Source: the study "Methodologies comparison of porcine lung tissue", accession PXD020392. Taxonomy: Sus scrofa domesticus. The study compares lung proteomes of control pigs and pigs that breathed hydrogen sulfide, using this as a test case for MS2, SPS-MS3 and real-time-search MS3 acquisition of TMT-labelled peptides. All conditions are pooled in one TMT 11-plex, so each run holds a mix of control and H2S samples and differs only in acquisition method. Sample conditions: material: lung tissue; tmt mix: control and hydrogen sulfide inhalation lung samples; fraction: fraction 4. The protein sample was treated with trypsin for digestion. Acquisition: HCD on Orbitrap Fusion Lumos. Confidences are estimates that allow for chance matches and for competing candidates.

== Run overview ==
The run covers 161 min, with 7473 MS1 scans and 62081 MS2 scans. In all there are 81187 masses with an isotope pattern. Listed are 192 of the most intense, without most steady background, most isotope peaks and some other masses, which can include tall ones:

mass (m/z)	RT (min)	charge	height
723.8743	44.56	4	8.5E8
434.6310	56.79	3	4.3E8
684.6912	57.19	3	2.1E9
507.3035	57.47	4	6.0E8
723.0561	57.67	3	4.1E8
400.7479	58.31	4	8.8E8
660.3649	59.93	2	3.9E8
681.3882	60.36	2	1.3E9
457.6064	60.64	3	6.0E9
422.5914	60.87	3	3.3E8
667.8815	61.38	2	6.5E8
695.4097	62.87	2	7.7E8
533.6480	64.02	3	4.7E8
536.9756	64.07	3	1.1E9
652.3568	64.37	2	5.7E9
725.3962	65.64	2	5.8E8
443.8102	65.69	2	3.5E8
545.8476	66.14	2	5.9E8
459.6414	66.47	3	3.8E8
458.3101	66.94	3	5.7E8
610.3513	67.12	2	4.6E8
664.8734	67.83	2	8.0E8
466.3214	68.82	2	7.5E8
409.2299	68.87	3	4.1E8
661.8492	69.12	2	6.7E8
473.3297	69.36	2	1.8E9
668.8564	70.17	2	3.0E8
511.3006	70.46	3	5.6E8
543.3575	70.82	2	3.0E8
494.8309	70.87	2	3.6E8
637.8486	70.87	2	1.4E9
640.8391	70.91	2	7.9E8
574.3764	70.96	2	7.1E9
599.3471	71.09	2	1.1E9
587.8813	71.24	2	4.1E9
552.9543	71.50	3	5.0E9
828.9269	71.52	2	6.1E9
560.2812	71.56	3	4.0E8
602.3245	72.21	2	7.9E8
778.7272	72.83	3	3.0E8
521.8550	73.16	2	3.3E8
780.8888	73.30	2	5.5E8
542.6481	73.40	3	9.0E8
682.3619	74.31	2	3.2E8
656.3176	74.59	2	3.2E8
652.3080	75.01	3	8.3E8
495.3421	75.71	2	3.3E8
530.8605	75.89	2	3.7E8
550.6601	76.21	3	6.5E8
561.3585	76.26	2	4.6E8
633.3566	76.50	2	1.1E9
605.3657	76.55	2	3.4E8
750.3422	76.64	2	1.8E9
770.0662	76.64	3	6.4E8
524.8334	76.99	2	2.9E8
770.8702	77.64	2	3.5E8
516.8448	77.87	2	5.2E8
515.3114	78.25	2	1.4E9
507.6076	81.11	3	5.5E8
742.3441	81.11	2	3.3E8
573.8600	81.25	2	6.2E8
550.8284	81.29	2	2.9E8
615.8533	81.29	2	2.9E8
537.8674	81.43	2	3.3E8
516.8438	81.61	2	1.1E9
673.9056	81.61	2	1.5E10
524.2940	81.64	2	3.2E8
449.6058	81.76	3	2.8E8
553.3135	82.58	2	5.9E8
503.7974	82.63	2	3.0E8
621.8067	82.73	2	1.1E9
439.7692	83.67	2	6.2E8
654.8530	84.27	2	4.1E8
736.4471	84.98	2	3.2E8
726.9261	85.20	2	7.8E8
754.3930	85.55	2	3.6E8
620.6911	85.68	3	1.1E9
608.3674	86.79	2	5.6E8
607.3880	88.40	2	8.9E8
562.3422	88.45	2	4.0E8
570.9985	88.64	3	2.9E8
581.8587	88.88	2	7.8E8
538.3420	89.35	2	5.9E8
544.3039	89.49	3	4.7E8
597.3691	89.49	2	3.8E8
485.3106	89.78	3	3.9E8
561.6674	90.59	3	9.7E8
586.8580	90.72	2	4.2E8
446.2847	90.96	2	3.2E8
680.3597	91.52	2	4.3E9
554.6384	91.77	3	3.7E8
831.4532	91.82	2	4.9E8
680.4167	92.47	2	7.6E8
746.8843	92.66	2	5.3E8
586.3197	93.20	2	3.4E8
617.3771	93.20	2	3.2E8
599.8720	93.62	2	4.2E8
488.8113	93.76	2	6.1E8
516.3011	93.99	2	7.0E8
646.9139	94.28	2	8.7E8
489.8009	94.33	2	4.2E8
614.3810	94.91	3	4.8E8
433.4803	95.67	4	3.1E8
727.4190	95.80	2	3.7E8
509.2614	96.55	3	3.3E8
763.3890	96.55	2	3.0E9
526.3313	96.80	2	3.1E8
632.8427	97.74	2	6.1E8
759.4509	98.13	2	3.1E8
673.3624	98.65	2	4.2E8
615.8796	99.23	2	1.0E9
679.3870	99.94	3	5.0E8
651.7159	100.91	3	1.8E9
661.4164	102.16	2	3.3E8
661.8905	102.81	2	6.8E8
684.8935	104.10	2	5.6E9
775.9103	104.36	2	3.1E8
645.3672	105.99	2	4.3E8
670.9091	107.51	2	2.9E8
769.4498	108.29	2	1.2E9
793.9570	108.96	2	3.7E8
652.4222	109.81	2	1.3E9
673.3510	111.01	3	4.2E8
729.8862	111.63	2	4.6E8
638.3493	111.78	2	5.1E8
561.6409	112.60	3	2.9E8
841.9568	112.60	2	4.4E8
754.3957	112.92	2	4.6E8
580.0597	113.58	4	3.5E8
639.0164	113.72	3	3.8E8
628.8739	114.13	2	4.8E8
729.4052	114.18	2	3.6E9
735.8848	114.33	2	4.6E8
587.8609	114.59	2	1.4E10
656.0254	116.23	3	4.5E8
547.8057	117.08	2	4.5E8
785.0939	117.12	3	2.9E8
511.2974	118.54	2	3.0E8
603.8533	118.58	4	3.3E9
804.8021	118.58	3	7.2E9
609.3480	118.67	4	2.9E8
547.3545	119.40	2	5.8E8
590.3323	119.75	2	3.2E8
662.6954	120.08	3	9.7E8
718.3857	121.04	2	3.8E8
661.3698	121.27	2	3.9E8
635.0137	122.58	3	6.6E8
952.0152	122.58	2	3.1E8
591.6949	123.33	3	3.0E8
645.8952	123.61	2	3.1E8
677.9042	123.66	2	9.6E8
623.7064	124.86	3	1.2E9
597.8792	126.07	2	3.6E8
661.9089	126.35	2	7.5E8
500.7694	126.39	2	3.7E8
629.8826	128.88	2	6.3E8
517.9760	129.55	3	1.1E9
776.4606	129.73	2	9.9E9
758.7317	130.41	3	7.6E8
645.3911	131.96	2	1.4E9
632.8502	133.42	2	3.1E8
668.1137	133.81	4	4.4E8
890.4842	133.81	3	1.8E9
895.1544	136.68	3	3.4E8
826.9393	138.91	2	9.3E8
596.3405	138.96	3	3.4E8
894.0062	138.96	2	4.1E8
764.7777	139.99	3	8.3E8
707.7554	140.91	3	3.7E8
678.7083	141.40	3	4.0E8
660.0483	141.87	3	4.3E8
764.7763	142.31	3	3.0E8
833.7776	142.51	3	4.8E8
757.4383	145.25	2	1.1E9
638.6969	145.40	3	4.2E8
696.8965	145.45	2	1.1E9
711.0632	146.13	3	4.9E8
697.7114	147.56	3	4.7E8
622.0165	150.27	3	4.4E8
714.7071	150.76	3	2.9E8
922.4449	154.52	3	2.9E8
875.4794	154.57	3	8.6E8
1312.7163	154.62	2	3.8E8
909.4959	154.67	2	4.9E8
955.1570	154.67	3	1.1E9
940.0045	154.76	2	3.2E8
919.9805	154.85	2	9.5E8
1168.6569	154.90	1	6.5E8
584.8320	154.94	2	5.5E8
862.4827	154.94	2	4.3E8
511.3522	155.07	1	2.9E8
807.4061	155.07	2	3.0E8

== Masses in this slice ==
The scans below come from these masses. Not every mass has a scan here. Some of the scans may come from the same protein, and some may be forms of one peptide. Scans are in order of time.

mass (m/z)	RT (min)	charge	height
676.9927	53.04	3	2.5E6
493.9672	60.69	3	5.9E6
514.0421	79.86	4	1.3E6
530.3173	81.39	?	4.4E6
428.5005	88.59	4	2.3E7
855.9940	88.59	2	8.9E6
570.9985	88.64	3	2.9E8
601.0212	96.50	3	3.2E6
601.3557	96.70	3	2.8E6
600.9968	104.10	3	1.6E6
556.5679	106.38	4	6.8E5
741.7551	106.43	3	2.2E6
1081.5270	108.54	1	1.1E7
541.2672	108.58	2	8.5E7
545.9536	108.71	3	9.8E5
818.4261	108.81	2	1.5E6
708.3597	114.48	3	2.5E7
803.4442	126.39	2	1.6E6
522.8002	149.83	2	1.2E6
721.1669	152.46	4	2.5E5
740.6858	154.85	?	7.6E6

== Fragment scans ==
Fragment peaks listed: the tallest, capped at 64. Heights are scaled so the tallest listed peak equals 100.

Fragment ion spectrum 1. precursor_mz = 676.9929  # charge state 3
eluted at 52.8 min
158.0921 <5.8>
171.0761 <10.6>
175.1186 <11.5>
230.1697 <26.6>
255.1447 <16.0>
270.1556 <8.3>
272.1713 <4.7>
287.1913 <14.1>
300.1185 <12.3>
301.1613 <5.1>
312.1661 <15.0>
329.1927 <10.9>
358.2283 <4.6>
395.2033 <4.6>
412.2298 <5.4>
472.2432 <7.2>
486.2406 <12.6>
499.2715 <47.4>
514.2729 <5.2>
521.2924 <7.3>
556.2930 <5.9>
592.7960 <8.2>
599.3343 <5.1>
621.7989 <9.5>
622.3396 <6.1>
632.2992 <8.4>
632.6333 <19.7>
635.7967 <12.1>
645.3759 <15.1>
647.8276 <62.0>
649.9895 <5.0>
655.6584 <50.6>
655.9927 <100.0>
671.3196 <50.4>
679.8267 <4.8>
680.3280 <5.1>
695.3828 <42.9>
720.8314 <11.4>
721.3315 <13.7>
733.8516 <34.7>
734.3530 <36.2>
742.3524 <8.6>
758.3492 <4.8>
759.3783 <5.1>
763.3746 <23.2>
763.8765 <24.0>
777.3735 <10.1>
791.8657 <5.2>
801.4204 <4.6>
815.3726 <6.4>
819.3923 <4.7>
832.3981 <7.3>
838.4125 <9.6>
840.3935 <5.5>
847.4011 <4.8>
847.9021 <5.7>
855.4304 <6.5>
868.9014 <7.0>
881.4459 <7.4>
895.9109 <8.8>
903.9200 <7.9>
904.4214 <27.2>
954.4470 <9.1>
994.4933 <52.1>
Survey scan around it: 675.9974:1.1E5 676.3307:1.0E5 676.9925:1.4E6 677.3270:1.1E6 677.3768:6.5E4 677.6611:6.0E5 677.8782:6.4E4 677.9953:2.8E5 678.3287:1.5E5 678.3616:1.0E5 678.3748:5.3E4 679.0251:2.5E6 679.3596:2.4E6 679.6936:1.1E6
First choice: [TMT6plex]-AGYTTDESSSSSLHTTR (probable, 90%)
Ions assigned:
m/z 158.0921: y1-NH3
m/z 175.1186: y1
m/z 230.1697: intact tag
m/z 358.2283: b2
m/z 514.2729: y4
m/z 521.2924: b3
m/z 622.3396: b4
m/z 671.3196: prec-NH3 3+
m/z 801.4204: y7
m/z 838.4125: b6

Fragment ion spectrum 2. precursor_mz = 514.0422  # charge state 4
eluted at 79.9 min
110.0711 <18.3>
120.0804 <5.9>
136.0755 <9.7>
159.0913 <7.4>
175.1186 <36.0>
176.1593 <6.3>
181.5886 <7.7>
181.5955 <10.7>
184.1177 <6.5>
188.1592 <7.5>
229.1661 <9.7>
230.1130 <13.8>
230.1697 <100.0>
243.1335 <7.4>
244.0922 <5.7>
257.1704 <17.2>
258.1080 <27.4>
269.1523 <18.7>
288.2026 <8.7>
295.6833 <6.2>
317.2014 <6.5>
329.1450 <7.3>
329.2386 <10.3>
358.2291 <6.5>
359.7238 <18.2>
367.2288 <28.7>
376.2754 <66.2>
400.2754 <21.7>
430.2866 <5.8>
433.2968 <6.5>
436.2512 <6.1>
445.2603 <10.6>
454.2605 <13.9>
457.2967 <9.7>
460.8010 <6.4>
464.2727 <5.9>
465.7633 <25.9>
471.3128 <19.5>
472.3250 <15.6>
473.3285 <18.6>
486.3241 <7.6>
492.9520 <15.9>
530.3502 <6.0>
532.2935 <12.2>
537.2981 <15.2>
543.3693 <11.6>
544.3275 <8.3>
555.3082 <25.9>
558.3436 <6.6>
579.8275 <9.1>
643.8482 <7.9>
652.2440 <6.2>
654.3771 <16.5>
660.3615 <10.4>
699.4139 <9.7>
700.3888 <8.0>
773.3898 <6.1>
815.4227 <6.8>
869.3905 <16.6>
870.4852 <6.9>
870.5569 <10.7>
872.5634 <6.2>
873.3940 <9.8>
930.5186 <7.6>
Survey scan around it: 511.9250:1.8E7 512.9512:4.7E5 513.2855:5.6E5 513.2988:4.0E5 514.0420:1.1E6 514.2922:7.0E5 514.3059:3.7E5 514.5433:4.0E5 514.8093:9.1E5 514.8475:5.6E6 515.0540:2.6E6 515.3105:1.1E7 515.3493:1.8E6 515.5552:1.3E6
First choice: [TMT6plex]-HSTVLENLPDK[TMT6plex]ADR (confident, 99%)
Ions assigned:
m/z 110.0711: H immonium
m/z 175.1186: y1
m/z 184.1177: b1 2+
m/z 230.1697: intact tag
m/z 269.1523: b3-H2O 2+
m/z 359.7238: y4 2+
m/z 367.2288: b1
m/z 436.2512: b2-H2O
m/z 454.2605: b2
m/z 465.7633: y6 2+
m/z 537.2981: b3-H2O
m/z 544.3275: DK[TMT6plex]A internal
m/z 555.3082: b3
m/z 643.8482: y9 2+
m/z 654.3771: b4
m/z 700.3888: y10 2+
m/z 930.5186: y6

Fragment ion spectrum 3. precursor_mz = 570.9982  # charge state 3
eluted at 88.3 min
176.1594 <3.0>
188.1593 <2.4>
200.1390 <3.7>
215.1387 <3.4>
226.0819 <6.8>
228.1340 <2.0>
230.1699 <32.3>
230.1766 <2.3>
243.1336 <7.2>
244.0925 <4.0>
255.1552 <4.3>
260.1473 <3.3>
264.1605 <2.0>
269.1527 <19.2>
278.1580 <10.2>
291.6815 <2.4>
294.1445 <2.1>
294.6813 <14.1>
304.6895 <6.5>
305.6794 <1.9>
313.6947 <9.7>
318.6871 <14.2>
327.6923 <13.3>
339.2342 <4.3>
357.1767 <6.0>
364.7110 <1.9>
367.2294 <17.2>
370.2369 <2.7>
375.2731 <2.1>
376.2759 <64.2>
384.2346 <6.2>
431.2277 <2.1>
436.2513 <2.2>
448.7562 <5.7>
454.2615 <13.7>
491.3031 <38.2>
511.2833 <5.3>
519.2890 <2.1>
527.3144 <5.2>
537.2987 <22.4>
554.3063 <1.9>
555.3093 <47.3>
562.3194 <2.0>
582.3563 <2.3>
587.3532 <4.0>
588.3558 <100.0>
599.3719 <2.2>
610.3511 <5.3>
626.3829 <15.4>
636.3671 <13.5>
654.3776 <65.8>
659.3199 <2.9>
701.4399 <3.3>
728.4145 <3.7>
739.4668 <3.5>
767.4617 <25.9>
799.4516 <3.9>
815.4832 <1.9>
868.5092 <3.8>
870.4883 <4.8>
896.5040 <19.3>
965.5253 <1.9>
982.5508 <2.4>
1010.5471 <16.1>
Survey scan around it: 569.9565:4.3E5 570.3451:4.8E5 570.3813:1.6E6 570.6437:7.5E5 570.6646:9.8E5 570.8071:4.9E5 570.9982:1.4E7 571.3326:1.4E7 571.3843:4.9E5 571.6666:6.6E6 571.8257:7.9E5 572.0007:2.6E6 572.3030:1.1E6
Relative to scan 2, this peptide measures about 342.17 Da lighter. The peaks in common include scan 2's b1, b2, b3 and b4. Shifted by that mass, divided by the ion's charge: that scan's y6 to 588.3558 (y3 here), y6 2+ to 294.6813 (y3 2+ here).
First choice: [TMT6plex]-HSTVLENLPDK[TMT6plex] (confident, 99%)
Ions assigned:
m/z 200.1390: NL-CO internal
m/z 215.1387: LE-CO internal
m/z 226.0819: EN-H2O internal
m/z 228.1340: NL internal
m/z 230.1699: intact tag
m/z 243.1336: LE internal
m/z 244.0925: EN internal
m/z 269.1527: b3-H2O 2+
m/z 278.1580: b3 2+
m/z 294.6813: y3 2+
m/z 318.6871: b4-H2O 2+
m/z 327.6923: b4 2+
m/z 339.2342: a1
m/z 357.1767: LEN internal
m/z 367.2294: b1
m/z 376.2759: y1
m/z 384.2346: b5 2+
m/z 436.2513: b2-H2O
m/z 448.7562: b6 2+
m/z 454.2615: b2
m/z 491.3031: y2
m/z 527.3144: a3
m/z 537.2987: b3-H2O
m/z 555.3093: b3
m/z 562.3194: b8 2+
m/z 588.3558: y3
m/z 626.3829: a4
m/z 636.3671: b4-H2O
m/z 654.3776: b4
m/z 701.4399: y4
m/z 739.4668: a5
m/z 767.4617: b5
m/z 815.4832: y5
m/z 868.5092: a6
m/z 896.5040: b6
m/z 982.5508: a7
m/z 1010.5471: b7

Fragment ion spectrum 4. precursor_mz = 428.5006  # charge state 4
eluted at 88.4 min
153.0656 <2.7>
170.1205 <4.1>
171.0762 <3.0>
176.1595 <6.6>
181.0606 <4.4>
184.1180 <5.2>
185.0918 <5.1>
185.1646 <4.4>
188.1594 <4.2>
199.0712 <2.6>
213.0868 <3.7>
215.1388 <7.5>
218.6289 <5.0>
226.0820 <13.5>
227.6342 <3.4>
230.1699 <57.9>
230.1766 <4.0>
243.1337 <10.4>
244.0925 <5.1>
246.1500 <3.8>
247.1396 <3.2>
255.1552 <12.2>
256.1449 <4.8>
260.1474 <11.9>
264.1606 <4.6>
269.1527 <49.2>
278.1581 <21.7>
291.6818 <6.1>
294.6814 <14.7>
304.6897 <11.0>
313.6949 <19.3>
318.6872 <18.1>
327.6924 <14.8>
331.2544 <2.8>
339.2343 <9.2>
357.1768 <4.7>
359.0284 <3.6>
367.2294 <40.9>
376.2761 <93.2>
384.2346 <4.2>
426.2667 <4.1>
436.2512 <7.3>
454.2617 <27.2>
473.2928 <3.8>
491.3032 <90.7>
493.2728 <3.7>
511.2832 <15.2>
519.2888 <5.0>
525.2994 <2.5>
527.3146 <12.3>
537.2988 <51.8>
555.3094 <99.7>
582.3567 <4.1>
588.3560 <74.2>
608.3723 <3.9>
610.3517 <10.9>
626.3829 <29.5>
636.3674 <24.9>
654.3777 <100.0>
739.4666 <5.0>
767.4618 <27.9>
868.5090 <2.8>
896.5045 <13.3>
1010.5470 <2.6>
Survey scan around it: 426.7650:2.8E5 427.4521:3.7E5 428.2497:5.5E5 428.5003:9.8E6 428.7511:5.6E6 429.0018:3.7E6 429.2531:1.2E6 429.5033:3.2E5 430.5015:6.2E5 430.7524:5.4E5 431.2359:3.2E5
The same neutral mass as scan 3, in a different charge state and at about the same time. Shared peaks include scan 3's b5, b5 2+, b6, b7, y1, y2, y3 and y3 2+.
First choice: [TMT6plex]-HSTVLENLPDK[TMT6plex] (confident, 99%)
Ions assigned:
m/z 184.1180: b1 2+
m/z 185.0918: PD-CO internal
m/z 213.0868: PD internal
m/z 215.1388: LE-CO internal
m/z 218.6289: b2-H2O 2+
m/z 226.0820: EN-H2O internal
m/z 227.6342: b2 2+
m/z 230.1699: intact tag
m/z 243.1337: LE internal
m/z 244.0925: EN internal
m/z 269.1527: b3-H2O 2+
m/z 278.1581: b3 2+
m/z 294.6814: y3 2+
m/z 318.6872: b4-H2O 2+
m/z 327.6924: b4 2+
m/z 339.2343: a1
m/z 357.1768: LEN internal
m/z 367.2294: b1
m/z 376.2761: y1
m/z 384.2346: b5 2+
m/z 426.2667: a2
m/z 436.2512: b2-H2O
m/z 454.2617: b2
m/z 473.2928: y2-H2O
m/z 491.3032: y2
m/z 527.3146: a3
m/z 537.2988: b3-H2O
m/z 555.3094: b3
m/z 588.3560: y3
m/z 626.3829: a4
m/z 636.3674: b4-H2O
m/z 654.3777: b4
m/z 739.4666: a5
m/z 767.4618: b5
m/z 868.5090: a6
m/z 896.5045: b6
m/z 1010.5470: b7

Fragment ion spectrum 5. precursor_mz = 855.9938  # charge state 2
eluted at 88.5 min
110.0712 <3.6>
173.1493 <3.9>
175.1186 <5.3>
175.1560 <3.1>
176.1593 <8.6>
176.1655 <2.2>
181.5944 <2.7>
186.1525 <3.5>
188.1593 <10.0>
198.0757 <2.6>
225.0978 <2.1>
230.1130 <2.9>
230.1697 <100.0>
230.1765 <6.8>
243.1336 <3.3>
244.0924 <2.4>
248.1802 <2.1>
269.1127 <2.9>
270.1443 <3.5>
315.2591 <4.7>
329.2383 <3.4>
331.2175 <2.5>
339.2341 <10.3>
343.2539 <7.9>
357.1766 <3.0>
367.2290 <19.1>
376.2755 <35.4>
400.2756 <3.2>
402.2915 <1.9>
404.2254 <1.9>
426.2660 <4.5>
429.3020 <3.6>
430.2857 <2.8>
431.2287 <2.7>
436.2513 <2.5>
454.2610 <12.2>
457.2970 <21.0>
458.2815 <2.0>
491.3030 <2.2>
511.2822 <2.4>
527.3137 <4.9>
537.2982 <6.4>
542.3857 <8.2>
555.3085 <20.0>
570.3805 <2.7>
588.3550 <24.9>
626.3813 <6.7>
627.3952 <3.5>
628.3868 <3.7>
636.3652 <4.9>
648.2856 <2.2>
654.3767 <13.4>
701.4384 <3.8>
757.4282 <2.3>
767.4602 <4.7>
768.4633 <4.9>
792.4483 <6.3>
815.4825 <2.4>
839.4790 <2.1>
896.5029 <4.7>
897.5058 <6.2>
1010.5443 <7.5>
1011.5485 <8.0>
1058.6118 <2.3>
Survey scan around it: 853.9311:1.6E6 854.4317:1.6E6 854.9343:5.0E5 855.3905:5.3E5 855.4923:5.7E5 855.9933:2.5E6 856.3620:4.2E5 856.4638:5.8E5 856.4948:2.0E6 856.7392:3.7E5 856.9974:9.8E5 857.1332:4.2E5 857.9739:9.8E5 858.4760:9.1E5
The same neutral mass as scan 4, in a different charge state and at about the same time. Recurring here: that scan's b3, b4, b5, b6, b7, y1, y2 and y3.
First choice: [TMT6plex]-HSTVLENLPDK[TMT6plex] (confident, 99%)
Ions assigned:
m/z 110.0712: H immonium
m/z 230.1697: intact tag
m/z 339.2341: a1
m/z 357.1766: LEN internal
m/z 367.2290: b1
m/z 376.2755: y1
m/z 426.2660: a2
m/z 436.2513: b2-H2O
m/z 454.2610: b2
m/z 491.3030: y2
m/z 527.3137: a3
m/z 537.2982: b3-H2O
m/z 555.3085: b3
m/z 588.3550: y3
m/z 626.3813: a4
m/z 636.3652: b4-H2O
m/z 654.3767: b4
m/z 701.4384: y4
m/z 767.4602: b5
m/z 815.4825: y5
m/z 896.5029: b6
m/z 1010.5443: b7
m/z 1011.5485: b7 isotope

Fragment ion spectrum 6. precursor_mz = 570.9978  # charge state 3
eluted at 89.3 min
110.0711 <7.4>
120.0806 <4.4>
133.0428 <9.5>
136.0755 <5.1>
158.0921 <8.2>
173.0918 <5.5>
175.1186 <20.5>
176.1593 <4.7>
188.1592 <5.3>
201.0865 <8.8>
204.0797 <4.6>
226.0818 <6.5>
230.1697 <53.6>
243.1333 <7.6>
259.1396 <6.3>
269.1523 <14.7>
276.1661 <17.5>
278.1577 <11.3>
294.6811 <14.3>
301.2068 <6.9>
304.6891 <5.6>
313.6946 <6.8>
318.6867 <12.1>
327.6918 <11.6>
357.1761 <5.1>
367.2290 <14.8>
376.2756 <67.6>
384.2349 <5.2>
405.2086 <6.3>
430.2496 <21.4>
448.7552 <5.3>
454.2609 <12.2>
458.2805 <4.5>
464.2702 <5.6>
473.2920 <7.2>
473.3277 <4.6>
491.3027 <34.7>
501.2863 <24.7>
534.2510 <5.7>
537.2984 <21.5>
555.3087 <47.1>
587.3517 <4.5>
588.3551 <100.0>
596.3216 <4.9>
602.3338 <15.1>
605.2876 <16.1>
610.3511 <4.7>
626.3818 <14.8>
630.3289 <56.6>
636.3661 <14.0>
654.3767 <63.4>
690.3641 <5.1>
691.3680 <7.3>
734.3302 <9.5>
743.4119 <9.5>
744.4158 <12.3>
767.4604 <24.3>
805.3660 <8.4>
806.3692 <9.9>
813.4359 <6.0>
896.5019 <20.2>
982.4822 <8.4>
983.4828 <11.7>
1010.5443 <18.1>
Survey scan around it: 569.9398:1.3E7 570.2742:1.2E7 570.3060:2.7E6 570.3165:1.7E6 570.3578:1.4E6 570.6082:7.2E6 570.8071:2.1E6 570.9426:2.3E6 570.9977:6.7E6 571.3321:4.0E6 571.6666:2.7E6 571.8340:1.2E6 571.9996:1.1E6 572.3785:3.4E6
Same precursor as scan 3. Recurring here: scan 3's b5 2+, b6, b6 2+, b7, y1, y2, y3 and y3 2+.
First choice: [TMT6plex]-HSTVLENLPDK[TMT6plex] (confident, 99%)
Ions assigned:
m/z 110.0711: H immonium
m/z 230.1697: intact tag
m/z 243.1333: LE internal
m/z 269.1523: b3-H2O 2+
m/z 278.1577: b3 2+
m/z 294.6811: y3 2+
m/z 318.6867: b4-H2O 2+
m/z 327.6918: b4 2+
m/z 357.1761: LEN internal
m/z 367.2290: b1
m/z 376.2756: y1
m/z 384.2349: b5 2+
m/z 448.7552: b6 2+
m/z 454.2609: b2
m/z 473.2920: y2-H2O
m/z 491.3027: y2
m/z 537.2984: b3-H2O
m/z 555.3087: b3
m/z 588.3551: y3
m/z 602.3338: b9-NH3 2+
m/z 626.3818: a4
m/z 636.3661: b4-H2O
m/z 654.3767: b4
m/z 767.4604: b5
m/z 896.5019: b6
m/z 1010.5443: b7
Probably mixed in: [TMT6plex]-AEAELC[Carbamidomethyl]AEAEETR, 3+, precursor 569.94. Ions: y1 175.1186, y2 276.1661, y3 405.2086, b2 430.2496, b3 501.2863, y4 534.2510, y5 605.2876, b4 630.3289, y6 734.3302, b5 743.4119, y7 805.3660

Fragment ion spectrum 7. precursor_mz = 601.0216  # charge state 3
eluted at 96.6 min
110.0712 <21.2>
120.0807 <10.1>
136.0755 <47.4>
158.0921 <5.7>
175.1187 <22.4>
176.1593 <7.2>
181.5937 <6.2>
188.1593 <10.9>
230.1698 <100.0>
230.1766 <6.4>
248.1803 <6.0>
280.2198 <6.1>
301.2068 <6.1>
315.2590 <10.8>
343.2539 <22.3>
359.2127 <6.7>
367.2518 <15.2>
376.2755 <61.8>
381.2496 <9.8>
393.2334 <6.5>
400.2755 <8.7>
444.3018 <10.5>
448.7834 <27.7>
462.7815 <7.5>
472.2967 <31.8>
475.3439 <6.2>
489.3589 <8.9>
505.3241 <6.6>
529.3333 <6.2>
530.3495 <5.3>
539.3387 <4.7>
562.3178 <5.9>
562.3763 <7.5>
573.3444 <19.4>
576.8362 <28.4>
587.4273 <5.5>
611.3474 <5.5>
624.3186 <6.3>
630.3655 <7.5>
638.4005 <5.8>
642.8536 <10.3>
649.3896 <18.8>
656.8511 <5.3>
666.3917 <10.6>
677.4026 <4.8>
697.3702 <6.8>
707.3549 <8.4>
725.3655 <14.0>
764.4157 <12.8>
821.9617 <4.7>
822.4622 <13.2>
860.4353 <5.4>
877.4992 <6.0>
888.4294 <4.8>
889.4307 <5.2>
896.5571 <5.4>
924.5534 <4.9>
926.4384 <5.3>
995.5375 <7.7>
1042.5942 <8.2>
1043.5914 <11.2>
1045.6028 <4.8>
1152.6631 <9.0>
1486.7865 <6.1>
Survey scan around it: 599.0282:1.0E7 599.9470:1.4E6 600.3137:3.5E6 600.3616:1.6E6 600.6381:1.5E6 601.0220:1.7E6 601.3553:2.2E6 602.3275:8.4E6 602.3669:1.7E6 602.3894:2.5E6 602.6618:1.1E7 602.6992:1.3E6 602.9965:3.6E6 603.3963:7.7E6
First choice: [TMT6plex]-K[TMT6plex]SSYLDC[Carbamidomethyl]IK[TMT6plex] (confident, 99%)
Ions assigned:
m/z 136.0755: Y immonium
m/z 230.1698: intact tag
m/z 376.2755: y1
m/z 381.2496: b3 2+
m/z 462.7815: b4 2+
m/z 489.3589: y2
m/z 576.8362: b6 2+
m/z 587.4273: b1
m/z 649.3896: y3
m/z 656.8511: b7 2+
m/z 764.4157: y4
m/z 877.4992: y5
m/z 896.5571: a4
m/z 924.5534: b4
m/z 1152.6631: b6

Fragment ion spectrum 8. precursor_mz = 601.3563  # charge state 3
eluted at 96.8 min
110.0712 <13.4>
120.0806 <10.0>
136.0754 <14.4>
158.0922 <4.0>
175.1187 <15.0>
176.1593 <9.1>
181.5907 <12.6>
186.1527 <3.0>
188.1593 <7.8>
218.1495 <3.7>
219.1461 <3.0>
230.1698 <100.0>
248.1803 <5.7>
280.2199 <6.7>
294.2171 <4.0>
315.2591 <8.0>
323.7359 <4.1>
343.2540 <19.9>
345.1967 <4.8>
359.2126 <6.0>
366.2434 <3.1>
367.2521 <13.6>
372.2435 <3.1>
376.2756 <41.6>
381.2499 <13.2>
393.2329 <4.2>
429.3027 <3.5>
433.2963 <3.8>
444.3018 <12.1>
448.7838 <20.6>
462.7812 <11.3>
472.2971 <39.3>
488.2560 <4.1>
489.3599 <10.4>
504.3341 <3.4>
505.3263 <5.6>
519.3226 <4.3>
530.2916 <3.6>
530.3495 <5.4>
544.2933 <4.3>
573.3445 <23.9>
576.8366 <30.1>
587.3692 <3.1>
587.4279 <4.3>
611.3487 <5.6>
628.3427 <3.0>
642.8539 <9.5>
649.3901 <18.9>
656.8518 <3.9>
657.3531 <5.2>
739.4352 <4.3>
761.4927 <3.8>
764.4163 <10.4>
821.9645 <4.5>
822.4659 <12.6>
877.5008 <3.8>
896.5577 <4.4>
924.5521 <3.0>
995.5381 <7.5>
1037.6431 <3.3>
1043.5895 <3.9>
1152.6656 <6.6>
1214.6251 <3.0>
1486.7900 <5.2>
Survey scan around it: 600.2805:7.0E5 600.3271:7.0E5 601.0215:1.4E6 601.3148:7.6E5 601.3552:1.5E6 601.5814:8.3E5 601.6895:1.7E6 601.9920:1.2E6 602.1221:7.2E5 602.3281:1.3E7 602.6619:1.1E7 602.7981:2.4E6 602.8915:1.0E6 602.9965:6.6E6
First choice: [TMT6plex]-K[TMT6plex]SSYLDC[Carbamidomethyl]IK[TMT6plex] selected as M+1 (confident, 99%)
Ions assigned:
m/z 136.0754: Y immonium
m/z 230.1698: intact tag
m/z 294.2171: b1 2+
m/z 372.2435: b3-H2O 2+
m/z 376.2756: y1
m/z 381.2499: b3 2+
m/z 462.7812: b4 2+
m/z 489.3599: y2
m/z 519.3226: b5 2+
m/z 576.8366: b6 2+
m/z 587.4279: b1
m/z 649.3901: y3
m/z 656.8518: b7 2+
m/z 657.3531: b7 2+ isotope
m/z 761.4927: b3
m/z 764.4163: y4
m/z 877.5008: y5
m/z 896.5577: a4
m/z 924.5521: b4
m/z 1037.6431: b5
m/z 1152.6656: b6
m/z 1214.6251: y8

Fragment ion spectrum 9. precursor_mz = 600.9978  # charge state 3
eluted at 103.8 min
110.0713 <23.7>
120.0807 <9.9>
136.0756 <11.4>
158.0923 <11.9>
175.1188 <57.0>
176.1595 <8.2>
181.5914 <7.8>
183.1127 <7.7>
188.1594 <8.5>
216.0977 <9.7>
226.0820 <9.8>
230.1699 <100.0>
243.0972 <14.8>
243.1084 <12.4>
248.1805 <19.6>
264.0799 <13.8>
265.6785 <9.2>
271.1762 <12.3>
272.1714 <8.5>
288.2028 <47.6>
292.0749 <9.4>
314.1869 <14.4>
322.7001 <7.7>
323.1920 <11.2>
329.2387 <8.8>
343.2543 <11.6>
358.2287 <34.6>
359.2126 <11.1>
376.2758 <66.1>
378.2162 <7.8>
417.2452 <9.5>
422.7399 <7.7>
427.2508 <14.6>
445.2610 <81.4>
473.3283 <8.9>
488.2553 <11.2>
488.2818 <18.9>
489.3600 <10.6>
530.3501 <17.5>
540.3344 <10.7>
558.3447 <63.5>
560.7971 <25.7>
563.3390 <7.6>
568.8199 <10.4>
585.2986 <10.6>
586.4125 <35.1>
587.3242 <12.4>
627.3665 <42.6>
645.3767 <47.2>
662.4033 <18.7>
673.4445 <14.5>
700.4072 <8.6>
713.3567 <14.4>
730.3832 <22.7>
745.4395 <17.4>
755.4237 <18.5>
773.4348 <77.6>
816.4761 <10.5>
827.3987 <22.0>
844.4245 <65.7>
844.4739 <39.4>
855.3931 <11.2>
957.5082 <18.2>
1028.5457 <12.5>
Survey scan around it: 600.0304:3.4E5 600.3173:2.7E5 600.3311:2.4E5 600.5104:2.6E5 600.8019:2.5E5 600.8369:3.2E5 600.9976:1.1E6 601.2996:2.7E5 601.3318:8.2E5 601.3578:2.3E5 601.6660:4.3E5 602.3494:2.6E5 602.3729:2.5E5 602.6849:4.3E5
First choice: [TMT6plex]-QSLSQALNQNAELR (confident, 99%)
Ions assigned:
m/z 158.0923: y1-NH3
m/z 175.1188: y1
m/z 216.0977: SQ internal
m/z 230.1699: intact tag
m/z 243.1084: NQ internal
m/z 271.1762: y2-NH3
m/z 288.2028: y2
m/z 358.2287: b1
m/z 417.2452: y3
m/z 427.2508: b2-H2O
m/z 445.2610: b2
m/z 488.2818: y4
m/z 530.3501: a3
m/z 540.3344: b3-H2O
m/z 558.3447: b3
m/z 585.2986: y5-NH3
m/z 627.3665: b4-H2O
m/z 645.3767: b4
m/z 713.3567: y6-NH3
m/z 730.3832: y6
m/z 745.4395: a5
m/z 755.4237: b5-H2O
m/z 773.4348: b5
m/z 816.4761: a6
m/z 827.3987: y7-NH3
m/z 844.4245: y7
m/z 844.4739: b6
m/z 957.5082: y8
m/z 1028.5457: y9

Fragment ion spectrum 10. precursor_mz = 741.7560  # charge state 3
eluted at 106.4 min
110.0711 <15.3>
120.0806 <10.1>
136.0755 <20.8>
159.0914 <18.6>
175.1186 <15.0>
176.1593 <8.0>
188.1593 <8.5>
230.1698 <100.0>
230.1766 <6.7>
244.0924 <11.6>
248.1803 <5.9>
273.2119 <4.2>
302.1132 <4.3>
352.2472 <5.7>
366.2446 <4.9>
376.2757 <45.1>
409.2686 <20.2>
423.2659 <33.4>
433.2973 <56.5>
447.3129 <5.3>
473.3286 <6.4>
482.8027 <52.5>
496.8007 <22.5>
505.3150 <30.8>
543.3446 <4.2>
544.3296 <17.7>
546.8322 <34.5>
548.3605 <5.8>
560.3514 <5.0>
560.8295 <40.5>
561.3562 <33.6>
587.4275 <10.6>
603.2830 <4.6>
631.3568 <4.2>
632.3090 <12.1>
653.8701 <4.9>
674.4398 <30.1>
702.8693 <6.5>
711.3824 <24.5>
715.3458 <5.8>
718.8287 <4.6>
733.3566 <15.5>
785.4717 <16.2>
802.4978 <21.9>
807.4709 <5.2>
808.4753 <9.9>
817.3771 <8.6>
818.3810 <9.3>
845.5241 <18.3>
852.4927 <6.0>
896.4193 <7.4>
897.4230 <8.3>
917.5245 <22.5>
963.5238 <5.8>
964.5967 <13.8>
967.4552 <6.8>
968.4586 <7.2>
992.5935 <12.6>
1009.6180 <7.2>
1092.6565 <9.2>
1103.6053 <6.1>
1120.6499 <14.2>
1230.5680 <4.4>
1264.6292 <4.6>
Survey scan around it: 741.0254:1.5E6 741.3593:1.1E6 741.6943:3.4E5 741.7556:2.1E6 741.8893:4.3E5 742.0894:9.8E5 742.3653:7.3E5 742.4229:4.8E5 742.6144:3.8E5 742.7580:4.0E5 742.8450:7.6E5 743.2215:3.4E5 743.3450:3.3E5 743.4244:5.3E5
First choice: [TMT6plex]-K[TMT6plex]GSNFQWN[Deamidated]QLQGK[TMT6plex] (confident, 99%)
Ions assigned:
m/z 120.0806: F immonium
m/z 159.0914: W immonium
m/z 230.1698: intact tag
m/z 244.0924: N[Deamidated]Q internal
m/z 302.1132: WN[Deamidated] internal
m/z 366.2446: b3 2+
m/z 376.2757: y1
m/z 423.2659: b4 2+
m/z 433.2973: y2
m/z 496.8007: b5 2+
m/z 543.3446: y3-H2O
m/z 544.3296: y3-NH3
m/z 560.8295: b6 2+
m/z 561.3562: y3
m/z 587.4275: b1
m/z 653.8701: b7 2+
m/z 674.4398: y4
m/z 702.8693: b8-NH3 2+
m/z 711.3824: b8 2+
m/z 785.4717: y5-NH3
m/z 802.4978: y5
m/z 845.5241: b4
m/z 917.5245: y6
m/z 964.5967: a5
m/z 992.5935: b5
m/z 1092.6565: a6
m/z 1103.6053: y7
m/z 1120.6499: b6

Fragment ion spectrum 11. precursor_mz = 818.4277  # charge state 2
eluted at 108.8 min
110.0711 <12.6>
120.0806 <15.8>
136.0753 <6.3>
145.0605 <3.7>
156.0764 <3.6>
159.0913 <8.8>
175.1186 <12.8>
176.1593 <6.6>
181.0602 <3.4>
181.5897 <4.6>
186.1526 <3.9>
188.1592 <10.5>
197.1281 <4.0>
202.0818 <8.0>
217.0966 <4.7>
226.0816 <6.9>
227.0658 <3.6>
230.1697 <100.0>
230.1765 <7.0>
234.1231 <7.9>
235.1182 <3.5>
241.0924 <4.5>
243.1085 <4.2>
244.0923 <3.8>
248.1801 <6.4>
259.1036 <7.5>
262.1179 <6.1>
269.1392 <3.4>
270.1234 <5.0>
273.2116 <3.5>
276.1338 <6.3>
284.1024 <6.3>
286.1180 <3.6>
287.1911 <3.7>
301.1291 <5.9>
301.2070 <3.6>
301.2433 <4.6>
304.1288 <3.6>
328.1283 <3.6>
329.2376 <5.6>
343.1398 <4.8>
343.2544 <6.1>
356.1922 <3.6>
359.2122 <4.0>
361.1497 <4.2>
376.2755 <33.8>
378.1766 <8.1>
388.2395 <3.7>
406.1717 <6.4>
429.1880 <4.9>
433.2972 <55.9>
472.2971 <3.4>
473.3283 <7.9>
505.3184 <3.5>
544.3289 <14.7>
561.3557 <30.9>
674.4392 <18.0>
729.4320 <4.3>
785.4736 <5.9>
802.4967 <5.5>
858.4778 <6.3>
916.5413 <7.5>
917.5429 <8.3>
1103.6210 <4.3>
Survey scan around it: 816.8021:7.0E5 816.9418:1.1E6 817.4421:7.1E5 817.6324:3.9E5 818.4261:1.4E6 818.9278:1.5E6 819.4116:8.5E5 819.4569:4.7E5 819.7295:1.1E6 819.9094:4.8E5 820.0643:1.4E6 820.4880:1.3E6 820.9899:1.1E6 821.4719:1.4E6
Compared with scan 10, the neutral mass is about 587.41 Da lighter. Shared peaks include scan 10's y1, y2, y3, y4 and y5.
First choice: GSNFQWNQLQGK[TMT6plex] (confident, 99%)
Ions assigned:
m/z 120.0806: F immonium
m/z 145.0605: b2
m/z 159.0913: W immonium
m/z 230.1697: intact tag
m/z 241.0924: b3-H2O
m/z 259.1036: b3
m/z 356.1922: NQL internal
m/z 376.2755: y1
m/z 378.1766: a4
m/z 406.1717: b4
m/z 429.1880: QWN internal
m/z 433.2972: y2
m/z 544.3289: y3-NH3
m/z 561.3557: y3
m/z 674.4392: y4
m/z 785.4736: y5-NH3
m/z 802.4967: y5
m/z 916.5413: y6
m/z 917.5429: y6 isotope

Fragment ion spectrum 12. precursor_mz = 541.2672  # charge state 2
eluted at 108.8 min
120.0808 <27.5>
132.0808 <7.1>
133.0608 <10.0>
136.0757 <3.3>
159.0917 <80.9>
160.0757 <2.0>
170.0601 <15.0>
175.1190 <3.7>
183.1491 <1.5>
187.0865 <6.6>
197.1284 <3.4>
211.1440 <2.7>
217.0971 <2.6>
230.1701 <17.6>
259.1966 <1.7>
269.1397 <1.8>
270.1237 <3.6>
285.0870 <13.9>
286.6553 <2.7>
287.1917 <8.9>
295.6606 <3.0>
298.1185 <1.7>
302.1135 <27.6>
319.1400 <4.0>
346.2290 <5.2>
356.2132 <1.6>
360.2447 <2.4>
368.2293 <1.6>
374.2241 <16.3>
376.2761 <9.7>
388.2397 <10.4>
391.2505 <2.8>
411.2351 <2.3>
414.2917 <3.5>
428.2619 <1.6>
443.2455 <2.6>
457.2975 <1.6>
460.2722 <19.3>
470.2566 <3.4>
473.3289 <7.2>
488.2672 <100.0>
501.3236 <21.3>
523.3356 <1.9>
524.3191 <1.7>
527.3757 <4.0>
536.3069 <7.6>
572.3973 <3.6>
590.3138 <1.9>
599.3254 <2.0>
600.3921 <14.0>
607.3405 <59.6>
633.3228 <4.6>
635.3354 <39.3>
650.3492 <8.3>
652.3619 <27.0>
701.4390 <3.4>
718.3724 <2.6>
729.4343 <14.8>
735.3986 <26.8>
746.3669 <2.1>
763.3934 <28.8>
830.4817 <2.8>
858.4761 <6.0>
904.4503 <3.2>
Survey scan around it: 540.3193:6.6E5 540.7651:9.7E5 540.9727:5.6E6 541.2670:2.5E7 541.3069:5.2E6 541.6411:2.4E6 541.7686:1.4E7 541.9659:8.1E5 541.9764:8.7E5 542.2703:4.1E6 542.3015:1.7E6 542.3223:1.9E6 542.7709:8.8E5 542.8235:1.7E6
First choice: [TMT6plex]-GSNFQWN (confident, 98%)
Ions assigned:
m/z 120.0808: F immonium
m/z 133.0608: y1
m/z 159.0917: W immonium
m/z 230.1701: intact tag
m/z 259.1966: a1
m/z 287.1917: b1
m/z 302.1135: y2-NH3
m/z 319.1400: y2
m/z 346.2290: a2
m/z 356.2132: b2-H2O
m/z 374.2241: b2
m/z 460.2722: a3
m/z 470.2566: b3-H2O
m/z 488.2672: b3
m/z 607.3405: a4
m/z 635.3354: b4
m/z 735.3986: a5
m/z 746.3669: b5-NH3
m/z 763.3934: b5

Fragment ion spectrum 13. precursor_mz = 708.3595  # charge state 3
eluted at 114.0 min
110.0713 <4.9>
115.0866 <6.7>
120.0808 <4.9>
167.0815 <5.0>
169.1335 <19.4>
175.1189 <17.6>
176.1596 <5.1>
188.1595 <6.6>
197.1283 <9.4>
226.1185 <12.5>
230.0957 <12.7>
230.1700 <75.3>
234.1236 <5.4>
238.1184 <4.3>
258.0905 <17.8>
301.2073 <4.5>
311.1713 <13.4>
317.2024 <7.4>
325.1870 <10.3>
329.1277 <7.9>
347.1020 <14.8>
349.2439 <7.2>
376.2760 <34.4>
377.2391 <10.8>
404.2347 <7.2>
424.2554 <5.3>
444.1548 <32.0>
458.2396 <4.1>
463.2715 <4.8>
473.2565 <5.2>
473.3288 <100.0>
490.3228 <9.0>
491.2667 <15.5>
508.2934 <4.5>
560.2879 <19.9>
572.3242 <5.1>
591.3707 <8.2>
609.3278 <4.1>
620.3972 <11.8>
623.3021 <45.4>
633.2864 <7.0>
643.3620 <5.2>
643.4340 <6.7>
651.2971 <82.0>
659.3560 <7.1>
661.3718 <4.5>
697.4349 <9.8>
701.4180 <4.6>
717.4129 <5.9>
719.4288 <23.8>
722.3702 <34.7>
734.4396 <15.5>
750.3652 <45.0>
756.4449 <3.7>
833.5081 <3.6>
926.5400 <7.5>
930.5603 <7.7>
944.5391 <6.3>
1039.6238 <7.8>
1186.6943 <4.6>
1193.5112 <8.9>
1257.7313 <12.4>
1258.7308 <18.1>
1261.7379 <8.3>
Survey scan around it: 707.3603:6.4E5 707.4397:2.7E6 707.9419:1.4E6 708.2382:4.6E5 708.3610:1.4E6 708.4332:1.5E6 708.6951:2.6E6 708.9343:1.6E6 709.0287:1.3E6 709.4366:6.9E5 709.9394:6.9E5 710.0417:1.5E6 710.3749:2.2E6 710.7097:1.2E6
First choice: [TMT6plex]-SSSC[Carbamidomethyl]VPC[Carbamidomethyl]ADPVNFPK[TMT6plex] (confident, 99%)
Ions assigned:
m/z 120.0808: F immonium
m/z 230.1700: intact tag
m/z 311.1713: PVN internal
m/z 317.2024: b1
m/z 329.1277: PC[Carbamidomethyl]A internal
m/z 347.1020: C[Carbamidomethyl]AD internal
m/z 376.2760: y1
m/z 404.2347: b2
m/z 444.1548: PC[Carbamidomethyl]AD internal
m/z 458.2396: PVNF internal
m/z 463.2715: a3
m/z 473.2565: b3-H2O
m/z 473.3288: y2
m/z 491.2667: b3
m/z 620.3972: y3
m/z 623.3021: a4
m/z 633.2864: b4-H2O
m/z 651.2971: b4
m/z 717.4129: y4-NH3
m/z 722.3702: a5
m/z 734.4396: y4
m/z 750.3652: b5
m/z 833.5081: y5
m/z 930.5603: y6
m/z 1193.5112: b9

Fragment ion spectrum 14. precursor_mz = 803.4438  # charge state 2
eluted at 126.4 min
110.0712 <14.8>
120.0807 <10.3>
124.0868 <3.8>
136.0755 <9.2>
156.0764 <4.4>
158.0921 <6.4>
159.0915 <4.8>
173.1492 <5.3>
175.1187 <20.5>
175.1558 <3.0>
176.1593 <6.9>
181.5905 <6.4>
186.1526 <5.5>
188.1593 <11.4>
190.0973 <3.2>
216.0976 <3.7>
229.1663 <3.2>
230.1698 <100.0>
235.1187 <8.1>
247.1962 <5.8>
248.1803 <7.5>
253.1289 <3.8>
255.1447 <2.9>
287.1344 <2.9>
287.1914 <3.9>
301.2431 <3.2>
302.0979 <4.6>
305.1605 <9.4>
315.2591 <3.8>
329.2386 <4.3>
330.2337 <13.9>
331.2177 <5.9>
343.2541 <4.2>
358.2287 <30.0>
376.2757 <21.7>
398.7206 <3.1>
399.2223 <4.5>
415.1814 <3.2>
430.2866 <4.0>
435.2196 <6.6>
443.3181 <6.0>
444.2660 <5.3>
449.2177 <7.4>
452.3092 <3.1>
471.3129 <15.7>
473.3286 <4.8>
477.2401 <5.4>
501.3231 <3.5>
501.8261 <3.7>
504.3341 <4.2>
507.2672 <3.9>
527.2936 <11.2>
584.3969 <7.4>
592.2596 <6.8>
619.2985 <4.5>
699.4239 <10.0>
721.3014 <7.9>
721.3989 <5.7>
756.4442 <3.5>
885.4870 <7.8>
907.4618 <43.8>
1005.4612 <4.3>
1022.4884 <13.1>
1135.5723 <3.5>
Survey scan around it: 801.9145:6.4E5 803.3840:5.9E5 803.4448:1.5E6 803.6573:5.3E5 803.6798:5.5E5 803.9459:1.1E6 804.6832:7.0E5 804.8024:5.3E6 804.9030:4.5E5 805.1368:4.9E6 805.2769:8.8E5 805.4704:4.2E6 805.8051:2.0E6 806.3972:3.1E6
First choice: [TMT6plex]-QILN[Deamidated]GELTGGAFR (confident, 99%)
Ions assigned:
m/z 120.0807: F immonium
m/z 158.0921: y1-NH3
m/z 175.1187: y1
m/z 216.0976: TGG internal
m/z 230.1698: intact tag
m/z 287.1344: TGGA internal
m/z 302.0979: N[Deamidated]GE internal
m/z 305.1605: y2-NH3
m/z 330.2337: a1
m/z 358.2287: b1
m/z 399.2223: ILN[Deamidated]G internal
m/z 415.1814: LN[Deamidated]GE internal
m/z 443.3181: a2
m/z 471.3129: b2
m/z 507.2672: y5
m/z 584.3969: b3
m/z 699.4239: b4
m/z 721.3989: y7
m/z 756.4442: b5
m/z 885.4870: b6
m/z 907.4618: y9
m/z 1005.4612: y10-NH3
m/z 1022.4884: y10
m/z 1135.5723: y11

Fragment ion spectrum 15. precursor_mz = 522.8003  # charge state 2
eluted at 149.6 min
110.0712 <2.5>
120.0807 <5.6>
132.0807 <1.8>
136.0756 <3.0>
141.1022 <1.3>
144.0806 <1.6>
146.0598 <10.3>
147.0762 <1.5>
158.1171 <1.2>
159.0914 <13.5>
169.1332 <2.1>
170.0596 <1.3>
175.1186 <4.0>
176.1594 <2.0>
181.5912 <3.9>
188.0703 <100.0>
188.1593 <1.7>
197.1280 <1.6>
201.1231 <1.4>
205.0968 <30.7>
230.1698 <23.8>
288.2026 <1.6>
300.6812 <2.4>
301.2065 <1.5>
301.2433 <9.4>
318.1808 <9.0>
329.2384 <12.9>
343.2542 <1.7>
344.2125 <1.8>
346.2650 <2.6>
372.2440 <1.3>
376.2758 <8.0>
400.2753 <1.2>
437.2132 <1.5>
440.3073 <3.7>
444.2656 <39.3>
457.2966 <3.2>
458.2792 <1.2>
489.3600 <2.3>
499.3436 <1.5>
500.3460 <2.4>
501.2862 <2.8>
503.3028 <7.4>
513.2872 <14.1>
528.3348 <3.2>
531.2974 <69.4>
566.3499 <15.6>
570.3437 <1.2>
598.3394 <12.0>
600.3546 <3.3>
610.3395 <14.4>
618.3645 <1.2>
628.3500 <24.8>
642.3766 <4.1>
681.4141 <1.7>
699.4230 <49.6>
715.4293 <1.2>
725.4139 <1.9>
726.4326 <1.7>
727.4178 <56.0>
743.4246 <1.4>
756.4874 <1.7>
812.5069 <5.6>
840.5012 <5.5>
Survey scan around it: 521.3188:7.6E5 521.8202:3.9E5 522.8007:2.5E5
First choice: [TMT6plex]-VDSPVLW (confident, 98%)
Ions assigned:
m/z 159.0914: W immonium
m/z 169.1332: PV-CO internal
m/z 197.1280: PV internal
m/z 205.0968: y1
m/z 230.1698: intact tag
m/z 301.2433: a1
m/z 318.1808: y2
m/z 329.2384: b1
m/z 444.2656: b2
m/z 503.3028: a3
m/z 513.2872: b3-H2O
m/z 531.2974: b3
m/z 600.3546: a4
m/z 610.3395: b4-H2O
m/z 628.3500: b4
m/z 699.4230: a5
m/z 727.4178: b5
m/z 812.5069: a6
m/z 840.5012: b6

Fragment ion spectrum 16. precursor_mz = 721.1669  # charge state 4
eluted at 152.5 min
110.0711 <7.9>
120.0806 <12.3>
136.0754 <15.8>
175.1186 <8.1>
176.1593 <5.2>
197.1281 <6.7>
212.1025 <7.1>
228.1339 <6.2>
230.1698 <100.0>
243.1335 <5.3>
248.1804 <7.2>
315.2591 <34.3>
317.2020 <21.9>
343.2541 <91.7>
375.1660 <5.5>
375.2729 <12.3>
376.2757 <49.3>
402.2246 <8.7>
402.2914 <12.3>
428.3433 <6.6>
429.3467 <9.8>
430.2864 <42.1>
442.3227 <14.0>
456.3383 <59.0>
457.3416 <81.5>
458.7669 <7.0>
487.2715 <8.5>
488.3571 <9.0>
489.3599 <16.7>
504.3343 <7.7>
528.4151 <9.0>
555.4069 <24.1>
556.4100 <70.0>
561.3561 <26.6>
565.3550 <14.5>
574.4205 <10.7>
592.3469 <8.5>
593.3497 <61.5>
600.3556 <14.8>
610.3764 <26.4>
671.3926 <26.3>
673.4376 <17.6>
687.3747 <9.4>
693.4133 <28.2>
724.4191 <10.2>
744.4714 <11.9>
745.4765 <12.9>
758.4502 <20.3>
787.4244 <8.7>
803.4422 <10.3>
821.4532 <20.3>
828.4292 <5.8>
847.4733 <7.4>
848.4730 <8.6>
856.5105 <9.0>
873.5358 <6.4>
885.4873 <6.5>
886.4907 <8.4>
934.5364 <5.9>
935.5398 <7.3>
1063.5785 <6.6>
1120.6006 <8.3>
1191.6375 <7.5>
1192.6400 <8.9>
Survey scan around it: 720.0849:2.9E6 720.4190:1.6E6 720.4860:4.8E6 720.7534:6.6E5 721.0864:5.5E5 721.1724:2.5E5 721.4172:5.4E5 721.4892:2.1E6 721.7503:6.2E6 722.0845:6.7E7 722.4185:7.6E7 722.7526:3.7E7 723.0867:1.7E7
First choice: [TMT6plex]-EAGLAPYNLK[TMT6plex]PVVAEFYGQK[TMT6plex] (probable, 90%)
Ions assigned:
m/z 120.0806: F immonium
m/z 136.0754: Y immonium
m/z 230.1698: intact tag
m/z 376.2757: y1
m/z 487.2715: b3
m/z 504.3343: y2
m/z 561.3561: y3
m/z 600.3556: b4
m/z 671.3926: b5
m/z 724.4191: y4
m/z 758.4502: b10 2+
m/z 856.5105: b12 2+

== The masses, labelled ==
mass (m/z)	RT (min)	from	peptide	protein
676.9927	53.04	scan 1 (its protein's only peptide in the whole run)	[TMT6plex]-AGYTTDESSSSSLHTTR	FXR2 (rests on one peptide)
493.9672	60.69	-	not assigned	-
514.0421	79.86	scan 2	[TMT6plex]-HSTVLENLPDK[TMT6plex]ADR	TF
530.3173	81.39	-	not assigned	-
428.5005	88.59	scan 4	[TMT6plex]-HSTVLENLPDK[TMT6plex]	TF
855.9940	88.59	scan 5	[TMT6plex]-HSTVLENLPDK[TMT6plex]	TF
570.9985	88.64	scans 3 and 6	[TMT6plex]-HSTVLENLPDK[TMT6plex]	TF
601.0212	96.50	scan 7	[TMT6plex]-K[TMT6plex]SSYLDC[Carbamidomethyl]IK[TMT6plex]	TF
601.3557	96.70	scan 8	[TMT6plex]-K[TMT6plex]SSYLDC[Carbamidomethyl]IK[TMT6plex] selected as M+1	TF
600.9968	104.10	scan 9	[TMT6plex]-QSLSQALNQNAELR	Oxysterol-binding protein (A0A4X1UI64)
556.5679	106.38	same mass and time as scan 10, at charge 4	[TMT6plex]-K[TMT6plex]GSNFQWN[Deamidated]QLQGK[TMT6plex]	TF
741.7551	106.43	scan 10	[TMT6plex]-K[TMT6plex]GSNFQWN[Deamidated]QLQGK[TMT6plex]	TF
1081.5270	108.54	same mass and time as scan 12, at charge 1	[TMT6plex]-GSNFQWN	TF
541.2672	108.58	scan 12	[TMT6plex]-GSNFQWN	TF
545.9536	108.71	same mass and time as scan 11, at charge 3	GSNFQWNQLQGK[TMT6plex]	TF
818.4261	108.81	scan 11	GSNFQWNQLQGK[TMT6plex]	TF
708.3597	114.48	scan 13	[TMT6plex]-SSSC[Carbamidomethyl]VPC[Carbamidomethyl]ADPVNFPK[TMT6plex]	TF
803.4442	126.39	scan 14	[TMT6plex]-QILN[Deamidated]GELTGGAFR	Oxysterol-binding protein (A0A4X1UI64)
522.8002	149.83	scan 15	[TMT6plex]-VDSPVLW	Oxysterol-binding protein (A0A4X1UI64)
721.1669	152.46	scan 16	[TMT6plex]-EAGLAPYNLK[TMT6plex]PVVAEFYGQK[TMT6plex]	TF
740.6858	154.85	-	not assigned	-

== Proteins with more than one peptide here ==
- Scans 2, 3, 4, 5, 6, 7, 8, 10, 11, 12, 13 and 16: 8 peptides of Serotransferrin (TF, P09571). These scans cover residues 41-49, 68-87, 102-114, 154-168 and 211-224 of its 696 residues.
- Scans 9, 14 and 15: 3 peptides of Oxysterol-binding protein (A0A4X1UI64). These scans cover residues 450-463, 565-577 and 953-959 of its 961 residues.